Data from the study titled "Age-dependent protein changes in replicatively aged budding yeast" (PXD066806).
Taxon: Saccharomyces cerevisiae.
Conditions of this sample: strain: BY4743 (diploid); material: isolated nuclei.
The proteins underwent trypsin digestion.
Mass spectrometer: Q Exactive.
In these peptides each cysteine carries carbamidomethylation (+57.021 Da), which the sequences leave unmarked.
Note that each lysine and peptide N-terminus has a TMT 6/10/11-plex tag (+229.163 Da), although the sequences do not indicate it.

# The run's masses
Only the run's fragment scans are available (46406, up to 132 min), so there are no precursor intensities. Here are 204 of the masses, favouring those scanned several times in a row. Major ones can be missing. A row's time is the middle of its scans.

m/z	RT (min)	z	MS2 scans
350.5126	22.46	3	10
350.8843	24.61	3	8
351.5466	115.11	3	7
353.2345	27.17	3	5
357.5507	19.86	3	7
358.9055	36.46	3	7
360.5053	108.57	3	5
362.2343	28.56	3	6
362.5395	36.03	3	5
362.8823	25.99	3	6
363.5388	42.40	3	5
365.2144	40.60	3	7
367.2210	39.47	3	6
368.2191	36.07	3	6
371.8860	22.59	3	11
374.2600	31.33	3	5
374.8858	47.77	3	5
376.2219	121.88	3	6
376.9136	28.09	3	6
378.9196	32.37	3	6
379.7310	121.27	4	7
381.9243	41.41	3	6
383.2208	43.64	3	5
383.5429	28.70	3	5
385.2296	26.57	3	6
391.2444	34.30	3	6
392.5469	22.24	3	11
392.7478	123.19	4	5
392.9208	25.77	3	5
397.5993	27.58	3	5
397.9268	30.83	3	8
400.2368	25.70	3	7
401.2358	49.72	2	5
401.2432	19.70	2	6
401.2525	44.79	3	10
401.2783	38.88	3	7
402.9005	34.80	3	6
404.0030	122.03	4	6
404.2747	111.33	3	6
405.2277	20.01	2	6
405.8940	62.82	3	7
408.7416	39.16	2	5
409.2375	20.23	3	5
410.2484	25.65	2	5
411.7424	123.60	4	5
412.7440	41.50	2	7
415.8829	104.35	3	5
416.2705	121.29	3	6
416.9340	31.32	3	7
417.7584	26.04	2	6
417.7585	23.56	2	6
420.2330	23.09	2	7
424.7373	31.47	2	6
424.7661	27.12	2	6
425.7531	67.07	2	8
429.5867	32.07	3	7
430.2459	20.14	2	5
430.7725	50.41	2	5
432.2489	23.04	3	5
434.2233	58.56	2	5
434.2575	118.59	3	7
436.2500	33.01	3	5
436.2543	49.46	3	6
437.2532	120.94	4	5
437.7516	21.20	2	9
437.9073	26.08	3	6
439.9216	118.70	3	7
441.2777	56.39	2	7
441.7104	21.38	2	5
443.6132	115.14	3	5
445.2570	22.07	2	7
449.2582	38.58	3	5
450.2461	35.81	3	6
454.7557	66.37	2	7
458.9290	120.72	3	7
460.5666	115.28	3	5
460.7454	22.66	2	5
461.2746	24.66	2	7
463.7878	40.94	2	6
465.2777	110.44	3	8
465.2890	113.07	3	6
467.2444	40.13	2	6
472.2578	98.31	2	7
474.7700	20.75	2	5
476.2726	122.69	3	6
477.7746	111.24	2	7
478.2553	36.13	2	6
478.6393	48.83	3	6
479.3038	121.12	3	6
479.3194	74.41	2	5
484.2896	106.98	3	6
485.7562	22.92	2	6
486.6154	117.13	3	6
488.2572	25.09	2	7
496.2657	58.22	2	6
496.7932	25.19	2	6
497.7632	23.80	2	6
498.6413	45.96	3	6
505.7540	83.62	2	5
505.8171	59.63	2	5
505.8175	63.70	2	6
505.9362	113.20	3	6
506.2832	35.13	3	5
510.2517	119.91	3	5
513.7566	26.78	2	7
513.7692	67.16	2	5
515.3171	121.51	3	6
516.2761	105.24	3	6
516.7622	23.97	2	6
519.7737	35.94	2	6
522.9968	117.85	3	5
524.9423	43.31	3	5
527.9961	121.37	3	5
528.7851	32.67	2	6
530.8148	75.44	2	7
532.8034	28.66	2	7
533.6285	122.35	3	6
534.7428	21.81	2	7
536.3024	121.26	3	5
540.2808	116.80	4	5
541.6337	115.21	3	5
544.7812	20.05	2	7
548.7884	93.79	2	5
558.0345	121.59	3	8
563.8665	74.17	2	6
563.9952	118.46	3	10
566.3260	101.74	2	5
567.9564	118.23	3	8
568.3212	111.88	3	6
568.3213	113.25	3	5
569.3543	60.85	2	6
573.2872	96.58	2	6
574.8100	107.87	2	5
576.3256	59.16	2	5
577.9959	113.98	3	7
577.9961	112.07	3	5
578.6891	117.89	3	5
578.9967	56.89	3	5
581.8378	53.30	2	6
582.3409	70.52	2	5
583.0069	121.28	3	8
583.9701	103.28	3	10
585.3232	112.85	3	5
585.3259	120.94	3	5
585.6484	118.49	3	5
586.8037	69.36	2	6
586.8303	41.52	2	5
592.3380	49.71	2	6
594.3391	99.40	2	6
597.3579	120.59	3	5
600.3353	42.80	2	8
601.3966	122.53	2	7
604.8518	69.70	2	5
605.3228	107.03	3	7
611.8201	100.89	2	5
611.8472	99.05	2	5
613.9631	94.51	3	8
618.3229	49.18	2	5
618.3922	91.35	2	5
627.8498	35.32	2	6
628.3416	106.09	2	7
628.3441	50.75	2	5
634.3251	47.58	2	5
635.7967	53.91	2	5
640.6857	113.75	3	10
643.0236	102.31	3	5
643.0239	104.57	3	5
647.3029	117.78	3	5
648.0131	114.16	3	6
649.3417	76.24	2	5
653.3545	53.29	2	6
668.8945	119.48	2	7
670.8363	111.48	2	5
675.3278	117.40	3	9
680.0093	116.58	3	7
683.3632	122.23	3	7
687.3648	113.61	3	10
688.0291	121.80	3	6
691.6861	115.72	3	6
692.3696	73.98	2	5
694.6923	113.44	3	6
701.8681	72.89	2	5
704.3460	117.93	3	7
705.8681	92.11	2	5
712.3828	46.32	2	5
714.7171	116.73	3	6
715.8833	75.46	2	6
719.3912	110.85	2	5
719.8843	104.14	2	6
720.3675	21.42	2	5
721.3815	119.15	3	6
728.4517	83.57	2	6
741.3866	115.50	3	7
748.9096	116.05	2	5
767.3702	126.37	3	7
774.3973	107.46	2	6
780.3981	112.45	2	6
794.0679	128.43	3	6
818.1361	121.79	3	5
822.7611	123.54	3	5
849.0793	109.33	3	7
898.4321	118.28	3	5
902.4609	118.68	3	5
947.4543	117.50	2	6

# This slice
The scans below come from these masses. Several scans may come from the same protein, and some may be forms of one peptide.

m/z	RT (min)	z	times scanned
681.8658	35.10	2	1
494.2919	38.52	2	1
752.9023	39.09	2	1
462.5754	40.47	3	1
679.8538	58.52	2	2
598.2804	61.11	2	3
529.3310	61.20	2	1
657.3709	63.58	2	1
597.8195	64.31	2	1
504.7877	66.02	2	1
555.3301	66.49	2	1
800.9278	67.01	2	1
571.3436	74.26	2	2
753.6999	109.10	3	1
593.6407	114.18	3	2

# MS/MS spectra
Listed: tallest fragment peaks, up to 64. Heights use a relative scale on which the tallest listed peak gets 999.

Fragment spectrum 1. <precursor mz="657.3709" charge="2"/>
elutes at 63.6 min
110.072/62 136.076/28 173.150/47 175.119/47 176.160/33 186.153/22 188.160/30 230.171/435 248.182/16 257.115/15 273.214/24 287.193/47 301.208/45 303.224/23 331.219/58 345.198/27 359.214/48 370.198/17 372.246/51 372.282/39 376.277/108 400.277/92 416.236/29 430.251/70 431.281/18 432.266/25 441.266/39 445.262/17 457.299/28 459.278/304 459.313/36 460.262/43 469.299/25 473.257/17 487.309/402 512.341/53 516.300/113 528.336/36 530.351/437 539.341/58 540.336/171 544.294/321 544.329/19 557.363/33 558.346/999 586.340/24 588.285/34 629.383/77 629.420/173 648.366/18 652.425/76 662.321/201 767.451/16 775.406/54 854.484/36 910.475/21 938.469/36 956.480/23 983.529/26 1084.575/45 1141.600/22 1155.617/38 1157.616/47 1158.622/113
Ranking:
  TESDLYK (0.85)
Labelled peaks: y1 = 376.28, y2 = 539.34, y3 = 652.43, y4 = 767.45, y5 = 854.48, y6 = 983.53, b1 = 331.22, b2 = 460.26, b4 = 662.32, b5 = 775.41, b6 = 938.47, a1 = 303.22, a2 = 432.27, a6 = 910.48, parent-H2O²⁺ = 648.37, imm Y = 136.08, tag ion = 230.17

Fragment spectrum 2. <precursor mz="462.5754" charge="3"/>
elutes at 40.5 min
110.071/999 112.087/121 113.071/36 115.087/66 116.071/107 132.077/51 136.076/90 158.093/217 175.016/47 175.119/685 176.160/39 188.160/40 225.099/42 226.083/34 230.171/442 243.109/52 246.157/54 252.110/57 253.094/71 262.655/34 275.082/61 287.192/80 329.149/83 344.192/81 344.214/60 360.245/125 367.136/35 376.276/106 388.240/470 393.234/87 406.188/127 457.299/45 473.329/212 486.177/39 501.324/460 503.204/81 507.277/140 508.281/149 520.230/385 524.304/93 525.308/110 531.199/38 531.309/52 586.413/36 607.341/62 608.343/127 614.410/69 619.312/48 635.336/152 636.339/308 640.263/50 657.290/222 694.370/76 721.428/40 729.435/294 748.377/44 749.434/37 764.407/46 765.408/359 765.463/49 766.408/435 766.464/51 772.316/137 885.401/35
Ranking:
  GTLIDHNCAR (0.99)
Labelled peaks: y1 = 175.12, y2 = 246.16, y3 = 406.19, y4 = 520.23, y5 = 657.29, y5²⁺ = 329.15, y6 = 772.32, y7 = 885.40, b1 = 287.19, b2 = 388.24, b3 = 501.32, b4 = 614.41, b5 = 729.44, y1-NH3 = 158.09, y4-NH3 = 503.20, y5-NH3 = 640.26, a2 = 360.25, a3 = 473.33, a4 = 586.41, int. DH-CO = 225.10, int. HN = 252.11, int. DH = 253.09, int. NC = 275.08, int. DHN = 367.14, imm H = 110.07, imm R-NH3 = 112.09, tag ion = 230.17

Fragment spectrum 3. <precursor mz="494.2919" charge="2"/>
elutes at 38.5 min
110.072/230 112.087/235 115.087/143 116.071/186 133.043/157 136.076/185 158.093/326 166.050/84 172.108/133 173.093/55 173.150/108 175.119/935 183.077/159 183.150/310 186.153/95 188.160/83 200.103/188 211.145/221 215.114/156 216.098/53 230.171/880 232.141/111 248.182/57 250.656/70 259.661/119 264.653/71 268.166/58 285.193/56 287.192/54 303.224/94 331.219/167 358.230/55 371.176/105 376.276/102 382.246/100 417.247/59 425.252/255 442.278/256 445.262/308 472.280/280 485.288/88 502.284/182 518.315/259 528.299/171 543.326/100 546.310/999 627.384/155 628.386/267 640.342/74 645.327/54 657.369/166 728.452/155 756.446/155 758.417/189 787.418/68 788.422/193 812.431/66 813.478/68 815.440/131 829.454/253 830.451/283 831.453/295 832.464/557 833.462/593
Ranking:
  TNTPIGR (0.90)
Labelled peaks: y1 = 175.12, y2 = 232.14, y4 = 442.28, y5 = 543.33, y6 = 657.37, b1 = 331.22, b2 = 445.26, b3 = 546.31, b5 = 756.45, y1-NH3 = 158.09, y2-NH3 = 215.11, y4-NH3 = 425.25, y6-NH3 = 640.34, b3-H2O = 528.30, a1 = 303.22, a3 = 518.32, a5 = 728.45, parent-H2O²⁺ = 485.29, int. PIG = 268.17, imm R-NH3 = 112.09, tag ion = 230.17

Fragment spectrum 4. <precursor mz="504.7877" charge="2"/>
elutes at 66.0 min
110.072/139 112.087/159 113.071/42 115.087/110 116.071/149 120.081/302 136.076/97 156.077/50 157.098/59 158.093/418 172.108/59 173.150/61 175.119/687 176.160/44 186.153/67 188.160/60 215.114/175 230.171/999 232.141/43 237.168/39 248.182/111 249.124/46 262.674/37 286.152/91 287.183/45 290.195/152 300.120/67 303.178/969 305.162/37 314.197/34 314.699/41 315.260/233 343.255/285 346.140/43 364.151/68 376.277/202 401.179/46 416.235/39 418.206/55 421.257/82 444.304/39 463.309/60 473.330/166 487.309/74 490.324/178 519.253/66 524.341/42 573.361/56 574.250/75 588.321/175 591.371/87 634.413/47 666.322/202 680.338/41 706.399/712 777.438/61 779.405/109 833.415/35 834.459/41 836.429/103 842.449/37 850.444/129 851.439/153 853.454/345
Ranking:
  IFTDAGR (0.99)
Labelled peaks: y1 = 175.12, y2 = 232.14, y3 = 303.18, y4 = 418.21, y5 = 519.25, y6 = 666.32, b1 = 343.26, b2 = 490.32, b3 = 591.37, b4 = 706.40, b5 = 777.44, b6 = 834.46, y1-NH3 = 158.09, y2-NH3 = 215.11, y3-NH3 = 286.15, y4-NH3 = 401.18, b3-H2O = 573.36, a1 = 315.26, int. FT = 249.12, int. FTD-H2O = 346.14, int. FTD = 364.15, imm R-NH3 = 112.09, imm F = 120.08, tag ion = 230.17

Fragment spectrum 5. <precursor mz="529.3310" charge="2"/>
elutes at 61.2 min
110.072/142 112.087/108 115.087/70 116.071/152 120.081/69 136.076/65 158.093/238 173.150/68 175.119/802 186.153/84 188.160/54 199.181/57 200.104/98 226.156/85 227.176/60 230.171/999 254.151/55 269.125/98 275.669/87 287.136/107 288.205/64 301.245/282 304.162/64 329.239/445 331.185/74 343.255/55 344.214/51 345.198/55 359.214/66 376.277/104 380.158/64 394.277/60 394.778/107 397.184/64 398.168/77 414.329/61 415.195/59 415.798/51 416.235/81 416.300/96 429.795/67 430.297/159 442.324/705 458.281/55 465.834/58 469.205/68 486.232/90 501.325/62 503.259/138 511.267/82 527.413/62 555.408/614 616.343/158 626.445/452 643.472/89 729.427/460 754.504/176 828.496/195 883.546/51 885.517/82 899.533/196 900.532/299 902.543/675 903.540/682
Ranking:
  VLIAQER (0.99)
Labelled peaks: y1 = 175.12, y2 = 304.16, y4 = 503.26, y5 = 616.34, y6 = 729.43, b1 = 329.24, b2 = 442.32, b3 = 555.41, b4 = 626.45, b5 = 754.50, b6 = 883.55, y1-NH3 = 158.09, y2-NH3 = 287.14, y3-NH3 = 415.20, y4-NH3 = 486.23, a1 = 301.25, a2 = 414.33, a3 = 527.41, int. LI-CO = 199.18, int. AQ = 200.10, int. LI = 227.18, imm R-NH3 = 112.09, tag ion = 230.17

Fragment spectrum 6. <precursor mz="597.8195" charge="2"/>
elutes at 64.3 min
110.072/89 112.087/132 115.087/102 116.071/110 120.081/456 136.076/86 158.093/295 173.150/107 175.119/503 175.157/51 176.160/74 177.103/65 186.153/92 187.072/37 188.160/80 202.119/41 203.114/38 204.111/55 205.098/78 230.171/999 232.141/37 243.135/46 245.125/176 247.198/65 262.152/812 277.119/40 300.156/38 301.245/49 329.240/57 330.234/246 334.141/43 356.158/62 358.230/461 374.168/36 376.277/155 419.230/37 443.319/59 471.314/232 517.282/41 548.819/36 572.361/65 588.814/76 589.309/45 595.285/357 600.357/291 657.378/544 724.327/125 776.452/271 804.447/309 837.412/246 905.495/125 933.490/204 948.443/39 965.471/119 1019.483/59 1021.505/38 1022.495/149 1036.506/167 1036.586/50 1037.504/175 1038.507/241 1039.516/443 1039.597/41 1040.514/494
Ranking:
  QLEGFESR (0.99)
Labelled peaks: y1 = 175.12, y2 = 262.15, y5 = 595.29, y6 = 724.33, y7 = 837.41, b1 = 358.23, b2 = 471.31, b3 = 600.36, b4 = 657.38, b5 = 804.45, b6 = 933.49, y1-NH3 = 158.09, y2-NH3 = 245.13, y3-NH3 = 374.17, a1 = 330.23, a2 = 443.32, a3 = 572.36, a5 = 776.45, a6 = 905.50, parent-H2O²⁺ = 588.81, parent-NH3²⁺ = 589.31, int. GF-CO = 177.10, int. EG = 187.07, int. GF = 205.10, int. LE = 243.14, int. FE = 277.12, int. LEG = 300.16, int. EGF = 334.14, imm R-NH3 = 112.09, imm F = 120.08, tag ion = 230.17

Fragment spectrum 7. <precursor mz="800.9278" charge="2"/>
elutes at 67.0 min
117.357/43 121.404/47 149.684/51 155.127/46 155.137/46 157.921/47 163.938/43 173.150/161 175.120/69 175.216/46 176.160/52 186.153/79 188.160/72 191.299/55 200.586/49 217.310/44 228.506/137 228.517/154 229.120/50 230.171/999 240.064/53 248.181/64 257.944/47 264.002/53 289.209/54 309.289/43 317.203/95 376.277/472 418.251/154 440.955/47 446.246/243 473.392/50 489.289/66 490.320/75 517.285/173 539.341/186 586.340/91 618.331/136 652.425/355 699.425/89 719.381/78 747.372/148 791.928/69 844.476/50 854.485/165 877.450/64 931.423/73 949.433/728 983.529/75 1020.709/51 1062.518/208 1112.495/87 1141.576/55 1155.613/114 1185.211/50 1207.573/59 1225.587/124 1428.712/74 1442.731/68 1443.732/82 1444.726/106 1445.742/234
Compared with scan 1, the neutral mass is about 287.11 Da heavier. Shared peaks include scan 1's y1, y2, y3, y5 and y6. Moved by the same mass: scan 1's b1 to 618.33 (b4 here), b2 to 747.37 (b5 here), b4 to 949.43 (b7 here), b5 to 1062.52 (b8 here), b6 to 1225.59 (b9 here).
Ranking:
  SEATESDLYK (0.99)
Labelled peaks: y1 = 376.28, y2 = 539.34, y3 = 652.43, y5 = 854.49, y6 = 983.53, y8 = 1155.61, b1 = 317.20, b2 = 446.25, b3 = 517.29, b4 = 618.33, b5 = 747.37, b7 = 949.43, b8 = 1062.52, b9 = 1225.59, b7-H2O = 931.42, b9-H2O = 1207.57, a1 = 289.21, a2 = 418.25, a3 = 489.29, a5 = 719.38, parent-H2O²⁺ = 791.93, int. DL = 229.12, tag ion = 230.17

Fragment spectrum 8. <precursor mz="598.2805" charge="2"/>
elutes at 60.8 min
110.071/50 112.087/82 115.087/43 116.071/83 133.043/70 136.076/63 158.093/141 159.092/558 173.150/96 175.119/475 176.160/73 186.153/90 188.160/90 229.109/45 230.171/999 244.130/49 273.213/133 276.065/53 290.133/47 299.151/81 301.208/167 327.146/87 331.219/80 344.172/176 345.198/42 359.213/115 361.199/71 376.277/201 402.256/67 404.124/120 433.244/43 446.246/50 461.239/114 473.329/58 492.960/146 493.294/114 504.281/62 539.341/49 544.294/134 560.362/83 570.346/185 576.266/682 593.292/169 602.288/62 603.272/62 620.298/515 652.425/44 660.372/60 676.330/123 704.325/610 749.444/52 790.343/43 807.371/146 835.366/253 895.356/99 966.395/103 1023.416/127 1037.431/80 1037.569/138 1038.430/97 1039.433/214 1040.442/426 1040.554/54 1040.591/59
Ranking:
  ACDQMWR (0.99)
Labelled peaks: y1 = 175.12, y2 = 361.20, y4 = 620.30, y6 = 895.36, b1 = 301.21, b2 = 461.24, b3 = 576.27, b4 = 704.33, b5 = 835.37, y1-NH3 = 158.09, y2-NH3 = 344.17, y4-H2O = 602.29, y4-NH3 = 603.27, a1 = 273.21, a2 = 433.24, a4 = 676.33, a5 = 807.37, int. CD = 276.07, int. CDQ = 404.12, imm R-NH3 = 112.09, imm C(cam) = 133.04, imm W = 159.09, tag ion = 230.17

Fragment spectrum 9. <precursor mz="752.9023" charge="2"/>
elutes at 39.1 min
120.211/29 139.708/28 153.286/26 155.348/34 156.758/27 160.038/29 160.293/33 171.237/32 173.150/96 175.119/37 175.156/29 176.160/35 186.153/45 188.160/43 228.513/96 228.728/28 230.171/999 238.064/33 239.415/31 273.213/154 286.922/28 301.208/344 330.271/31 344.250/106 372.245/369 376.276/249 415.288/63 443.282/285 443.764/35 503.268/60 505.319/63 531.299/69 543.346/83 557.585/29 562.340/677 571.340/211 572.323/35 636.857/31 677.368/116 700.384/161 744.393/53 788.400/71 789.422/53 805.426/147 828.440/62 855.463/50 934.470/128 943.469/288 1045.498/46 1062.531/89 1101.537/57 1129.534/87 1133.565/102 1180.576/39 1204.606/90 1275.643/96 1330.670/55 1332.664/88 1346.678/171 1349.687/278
Ranking:
  AAAQEQDGEK (0.99)
Labelled peaks: y1 = 376.28, y2 = 505.32, y3 = 562.34, y4 = 677.37, y5 = 805.43, y6 = 934.47, y7 = 1062.53, y8 = 1133.57, y9 = 1204.61, b1 = 301.21, b2 = 372.25, b3 = 443.28, b4 = 571.34, b5 = 700.38, b6 = 828.44, b7 = 943.47, b9 = 1129.53, y5-NH3 = 788.40, y7-NH3 = 1045.50, a1 = 273.21, a2 = 344.25, a3 = 415.29, a4 = 543.35, a9 = 1101.54, parent-NH3²⁺ = 744.39, tag ion = 230.17

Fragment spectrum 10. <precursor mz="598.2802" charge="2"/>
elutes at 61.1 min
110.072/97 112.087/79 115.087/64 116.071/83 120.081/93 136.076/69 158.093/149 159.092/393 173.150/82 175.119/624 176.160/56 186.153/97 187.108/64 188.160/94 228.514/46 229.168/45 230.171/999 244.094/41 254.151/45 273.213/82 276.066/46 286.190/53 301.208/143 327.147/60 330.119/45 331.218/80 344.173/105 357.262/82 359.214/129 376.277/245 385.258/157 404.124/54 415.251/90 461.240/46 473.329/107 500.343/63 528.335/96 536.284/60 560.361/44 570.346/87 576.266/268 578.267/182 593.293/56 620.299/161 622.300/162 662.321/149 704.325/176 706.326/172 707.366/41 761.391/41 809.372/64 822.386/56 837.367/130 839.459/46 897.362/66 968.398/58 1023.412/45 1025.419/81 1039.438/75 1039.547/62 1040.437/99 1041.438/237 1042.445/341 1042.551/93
The same precursor as scan 8 and at about the same time. Recurring here: that scan's b1, b2, b3, b4, y1 and y4.
Ranking:
  ACDQMWR (0.90)
Labelled peaks: y1 = 175.12, y4 = 620.30, b1 = 301.21, b2 = 461.24, b3 = 576.27, b4 = 704.33, y1-NH3 = 158.09, y2-NH3 = 344.17, a1 = 273.21, int. CDQ = 404.12, imm R-NH3 = 112.09, imm W = 159.09, tag ion = 230.17

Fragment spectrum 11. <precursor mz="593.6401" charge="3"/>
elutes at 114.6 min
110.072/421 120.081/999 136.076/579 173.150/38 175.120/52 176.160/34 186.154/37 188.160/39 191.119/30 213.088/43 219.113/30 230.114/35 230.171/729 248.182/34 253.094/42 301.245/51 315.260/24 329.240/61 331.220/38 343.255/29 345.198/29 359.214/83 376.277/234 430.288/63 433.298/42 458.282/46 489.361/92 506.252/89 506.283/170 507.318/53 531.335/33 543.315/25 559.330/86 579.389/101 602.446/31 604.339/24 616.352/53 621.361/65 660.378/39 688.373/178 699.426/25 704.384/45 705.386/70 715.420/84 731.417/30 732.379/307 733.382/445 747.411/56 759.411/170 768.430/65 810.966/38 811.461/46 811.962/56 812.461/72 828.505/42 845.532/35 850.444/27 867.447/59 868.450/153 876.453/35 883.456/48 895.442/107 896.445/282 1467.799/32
Ranking:
  TVEEAHDFNMK (0.99)
Labelled peaks: y1 = 376.28, y2 = 507.32, y3 = 621.36, y4 = 768.43, y5 = 883.46, b1 = 331.22, b2 = 430.29, b3 = 559.33, b4 = 688.37, b5 = 759.41, b7²⁺ = 506.25, y3-NH3 = 604.34, a3 = 531.34, a4 = 660.38, a5 = 731.42, imm H = 110.07, imm F = 120.08, tag ion = 230.17

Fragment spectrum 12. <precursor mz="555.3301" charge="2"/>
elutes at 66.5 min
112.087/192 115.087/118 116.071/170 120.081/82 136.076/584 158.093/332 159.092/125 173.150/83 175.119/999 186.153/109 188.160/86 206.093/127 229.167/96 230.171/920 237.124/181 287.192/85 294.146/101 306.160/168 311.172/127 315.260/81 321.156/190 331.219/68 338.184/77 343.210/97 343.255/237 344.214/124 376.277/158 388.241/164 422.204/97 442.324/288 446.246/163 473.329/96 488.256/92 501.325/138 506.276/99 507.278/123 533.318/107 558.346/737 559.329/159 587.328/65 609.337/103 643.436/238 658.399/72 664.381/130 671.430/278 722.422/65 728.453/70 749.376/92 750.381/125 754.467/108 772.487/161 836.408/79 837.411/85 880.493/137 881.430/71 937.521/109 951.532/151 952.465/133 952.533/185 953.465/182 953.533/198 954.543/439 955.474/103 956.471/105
Ranking:
  GTIGITYR (0.99)
Labelled peaks: y1 = 175.12, y2 = 338.18, y5 = 609.34, y6 = 722.42, b1 = 287.19, b2 = 388.24, b3 = 501.33, b4 = 558.35, b5 = 671.43, y1-NH3 = 158.09, y2-NH3 = 321.16, y3-NH3 = 422.20, b6-H2O = 754.47, a3 = 473.33, a5 = 643.44, imm R-NH3 = 112.09, imm Y = 136.08, tag ion = 230.17

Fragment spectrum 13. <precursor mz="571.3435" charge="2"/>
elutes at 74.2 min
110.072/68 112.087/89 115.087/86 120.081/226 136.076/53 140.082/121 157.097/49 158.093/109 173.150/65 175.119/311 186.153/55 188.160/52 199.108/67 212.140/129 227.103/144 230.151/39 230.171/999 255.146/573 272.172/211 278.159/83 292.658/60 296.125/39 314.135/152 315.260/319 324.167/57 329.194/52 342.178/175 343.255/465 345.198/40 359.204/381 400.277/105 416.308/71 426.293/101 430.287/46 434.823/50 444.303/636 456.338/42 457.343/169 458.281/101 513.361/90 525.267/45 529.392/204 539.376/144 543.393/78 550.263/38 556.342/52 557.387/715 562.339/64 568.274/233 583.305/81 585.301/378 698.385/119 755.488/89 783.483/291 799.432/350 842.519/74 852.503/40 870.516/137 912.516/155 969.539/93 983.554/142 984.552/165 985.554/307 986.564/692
Ranking:
  LTIPESPR (0.99)
Labelled peaks: y1 = 175.12, y2 = 272.17, y3 = 359.20, y5 = 585.30, y6 = 698.39, y7 = 799.43, b1 = 343.26, b2 = 444.30, b3 = 557.39, b5 = 783.48, b6 = 870.52, y1-NH3 = 158.09, y2-NH3 = 255.15, y3-NH3 = 342.18, y5-NH3 = 568.27, b2-H2O = 426.29, b3-H2O = 539.38, b6-H2O = 852.50, a1 = 315.26, a2 = 416.31, a3 = 529.39, a5 = 755.49, a6 = 842.52, parent-H2O²⁺ = 562.34, int. PE-CO = 199.11, int. PE = 227.10, int. PES-H2O = 296.13, int. PES = 314.14, imm R-NH3 = 112.09, tag ion = 230.17

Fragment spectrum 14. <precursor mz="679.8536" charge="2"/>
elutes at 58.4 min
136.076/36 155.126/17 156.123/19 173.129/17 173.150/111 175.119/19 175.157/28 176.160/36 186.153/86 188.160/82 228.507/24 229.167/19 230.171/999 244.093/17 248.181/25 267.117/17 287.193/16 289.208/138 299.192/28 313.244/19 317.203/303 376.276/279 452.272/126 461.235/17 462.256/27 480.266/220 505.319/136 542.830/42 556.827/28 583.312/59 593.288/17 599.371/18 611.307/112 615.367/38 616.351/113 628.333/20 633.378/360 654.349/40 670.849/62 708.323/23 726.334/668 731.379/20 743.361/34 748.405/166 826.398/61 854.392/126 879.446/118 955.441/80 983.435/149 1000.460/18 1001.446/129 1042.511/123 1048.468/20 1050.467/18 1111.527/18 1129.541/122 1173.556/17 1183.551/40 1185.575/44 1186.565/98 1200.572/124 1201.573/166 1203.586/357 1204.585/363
Ranking:
  SYMDQEK (0.99)
Labelled peaks: y1 = 376.28, y2 = 505.32, y3 = 633.38, y4 = 748.41, y5 = 879.45, y6 = 1042.51, b1 = 317.20, b2 = 480.27, b3 = 611.31, b4 = 726.33, b5 = 854.39, b6 = 983.44, y3-H2O = 615.37, y3-NH3 = 616.35, y4-NH3 = 731.38, b2-H2O = 462.26, b4-H2O = 708.32, a1 = 289.21, a2 = 452.27, a3 = 583.31, a5 = 826.40, a6 = 955.44, parent-H2O²⁺ = 670.85, int. DQ = 244.09, imm Y = 136.08, tag ion = 230.17

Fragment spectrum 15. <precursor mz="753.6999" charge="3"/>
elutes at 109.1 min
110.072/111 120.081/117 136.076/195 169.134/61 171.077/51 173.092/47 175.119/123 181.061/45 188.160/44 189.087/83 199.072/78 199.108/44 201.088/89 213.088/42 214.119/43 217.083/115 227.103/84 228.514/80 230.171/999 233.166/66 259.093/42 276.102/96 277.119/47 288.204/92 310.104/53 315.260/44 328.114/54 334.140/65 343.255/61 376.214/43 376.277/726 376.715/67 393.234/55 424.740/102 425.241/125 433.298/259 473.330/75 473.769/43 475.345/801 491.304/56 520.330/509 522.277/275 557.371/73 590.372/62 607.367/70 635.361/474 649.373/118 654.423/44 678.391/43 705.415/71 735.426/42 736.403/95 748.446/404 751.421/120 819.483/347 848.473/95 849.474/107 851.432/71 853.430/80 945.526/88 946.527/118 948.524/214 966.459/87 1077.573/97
Ranking:
  YELIAEESEDDSESGK (0.99)
Labelled peaks: y1 = 376.28, y2 = 433.30, y3 = 520.33, y4 = 649.37, y5 = 736.40, y6 = 851.43, y7 = 966.46, b1 = 393.23, b2 = 522.28, b3 = 635.36, b4 = 748.45, b5 = 819.48, b6 = 948.52, b7 = 1077.57, a3 = 607.37, int. AE-CO = 173.09, int. ES-CO = 189.09, int. ES-H2O = 199.07, int. AE = 201.09, int. ES = 217.08, int. EE = 259.09, imm Y = 136.08, tag ion = 230.17

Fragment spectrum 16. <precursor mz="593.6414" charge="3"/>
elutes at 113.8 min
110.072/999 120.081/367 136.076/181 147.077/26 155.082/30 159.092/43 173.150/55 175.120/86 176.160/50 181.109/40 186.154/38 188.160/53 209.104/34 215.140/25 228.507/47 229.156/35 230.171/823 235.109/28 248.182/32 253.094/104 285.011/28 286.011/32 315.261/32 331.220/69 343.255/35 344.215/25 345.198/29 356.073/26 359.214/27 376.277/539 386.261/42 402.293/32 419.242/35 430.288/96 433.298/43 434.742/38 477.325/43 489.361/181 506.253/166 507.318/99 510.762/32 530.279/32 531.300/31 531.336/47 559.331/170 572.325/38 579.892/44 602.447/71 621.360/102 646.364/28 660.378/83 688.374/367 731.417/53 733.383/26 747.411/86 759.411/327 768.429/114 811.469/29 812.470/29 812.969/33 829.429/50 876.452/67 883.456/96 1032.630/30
The same precursor as scan 11. The peaks in common include scan 11's b4, b5, b7²⁺, y1, y2, y3, y4 and y5.
Ranking:
  TVEEAHDFNMK (0.99)
Labelled peaks: y1 = 376.28, y2 = 507.32, y3 = 621.36, y4 = 768.43, y5 = 883.46, y6²⁺ = 510.76, b1 = 331.22, b2 = 430.29, b3 = 559.33, b4 = 688.37, b5 = 759.41, b7²⁺ = 506.25, a2 = 402.29, a3 = 531.34, a4 = 660.38, a5 = 731.42, int. AH-CO = 181.11, int. AH = 209.10, int. HD = 253.09, imm H = 110.07, imm F = 120.08, tag ion = 230.17

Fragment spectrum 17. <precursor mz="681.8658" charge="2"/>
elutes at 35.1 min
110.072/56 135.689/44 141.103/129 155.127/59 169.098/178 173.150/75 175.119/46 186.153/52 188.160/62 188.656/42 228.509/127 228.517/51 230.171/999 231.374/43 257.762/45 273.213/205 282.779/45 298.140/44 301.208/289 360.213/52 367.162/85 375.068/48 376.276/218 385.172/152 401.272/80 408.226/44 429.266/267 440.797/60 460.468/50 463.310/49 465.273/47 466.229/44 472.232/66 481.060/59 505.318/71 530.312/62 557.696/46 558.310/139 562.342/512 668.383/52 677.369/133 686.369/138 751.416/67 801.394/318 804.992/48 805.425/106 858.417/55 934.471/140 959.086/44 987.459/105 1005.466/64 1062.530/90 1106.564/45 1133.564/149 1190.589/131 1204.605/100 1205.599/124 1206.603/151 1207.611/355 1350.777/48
Relative to scan 9, the neutral mass is about 142.07 Da lighter. Recurring here: scan 9's b1, y1, y2, y3, y4, y5, y6 and y7. Shifted by that mass: that scan's b4 to 429.27 (b2 here), b5 to 558.31 (b3 here), b6 to 686.37 (b4 here), b7 to 801.39 (b5 here), b9 to 987.46 (b7 here).
Ranking:
  AQEQDGEK (0.99)
Labelled peaks: y1 = 376.28, y2 = 505.32, y3 = 562.34, y4 = 677.37, y5 = 805.43, y6 = 934.47, y7 = 1062.53, b1 = 301.21, b2 = 429.27, b3 = 558.31, b4 = 686.37, b5 = 801.39, b6 = 858.42, b7 = 987.46, a1 = 273.21, a2 = 401.27, a3 = 530.31, tag ion = 230.17

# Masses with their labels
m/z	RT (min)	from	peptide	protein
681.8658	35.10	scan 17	AQEQDGEK	PHO84
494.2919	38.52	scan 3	TNTPIGR	RPB2
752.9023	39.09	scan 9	AAAQEQDGEK	PHO84
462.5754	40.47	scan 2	GTLIDHNCAR	PHO84
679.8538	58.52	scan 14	SYMDQEK	RPB2
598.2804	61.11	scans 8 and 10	ACDQMWR	PHO84
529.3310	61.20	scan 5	VLIAQER	RPB2
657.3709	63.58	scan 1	TESDLYK	RPB2
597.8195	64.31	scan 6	QLEGFESR	RPB2
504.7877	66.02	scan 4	IFTDAGR	RPB2
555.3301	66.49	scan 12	GTIGITYR	RPB2
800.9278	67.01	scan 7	SEATESDLYK	RPB2
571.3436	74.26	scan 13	LTIPESPR	PHO84
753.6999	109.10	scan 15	YELIAEESEDDSESGK	RPB2
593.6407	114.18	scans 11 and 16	TVEEAHDFNMK	RPB2

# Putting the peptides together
- Scans 1, 3, 4, 5, 6, 7, 11, 12, 14, 15 and 16: 10 peptides of DNA-directed RNA polymerase II subunit RPB2 (RPB2, P08518). These scans cover residues 149-164, 182-191, 211-217, 366-373, 435-445, 498-504, 626-632, 858-864 and 988-995 of its 1224 residues.
- Scans 2, 8, 9, 10, 13 and 17: 5 peptides of Inorganic phosphate transporter PHO84 (PHO84, P25297). These scans cover residues 244-250, 268-275, 288-297 and 503-512 of its 587 residues.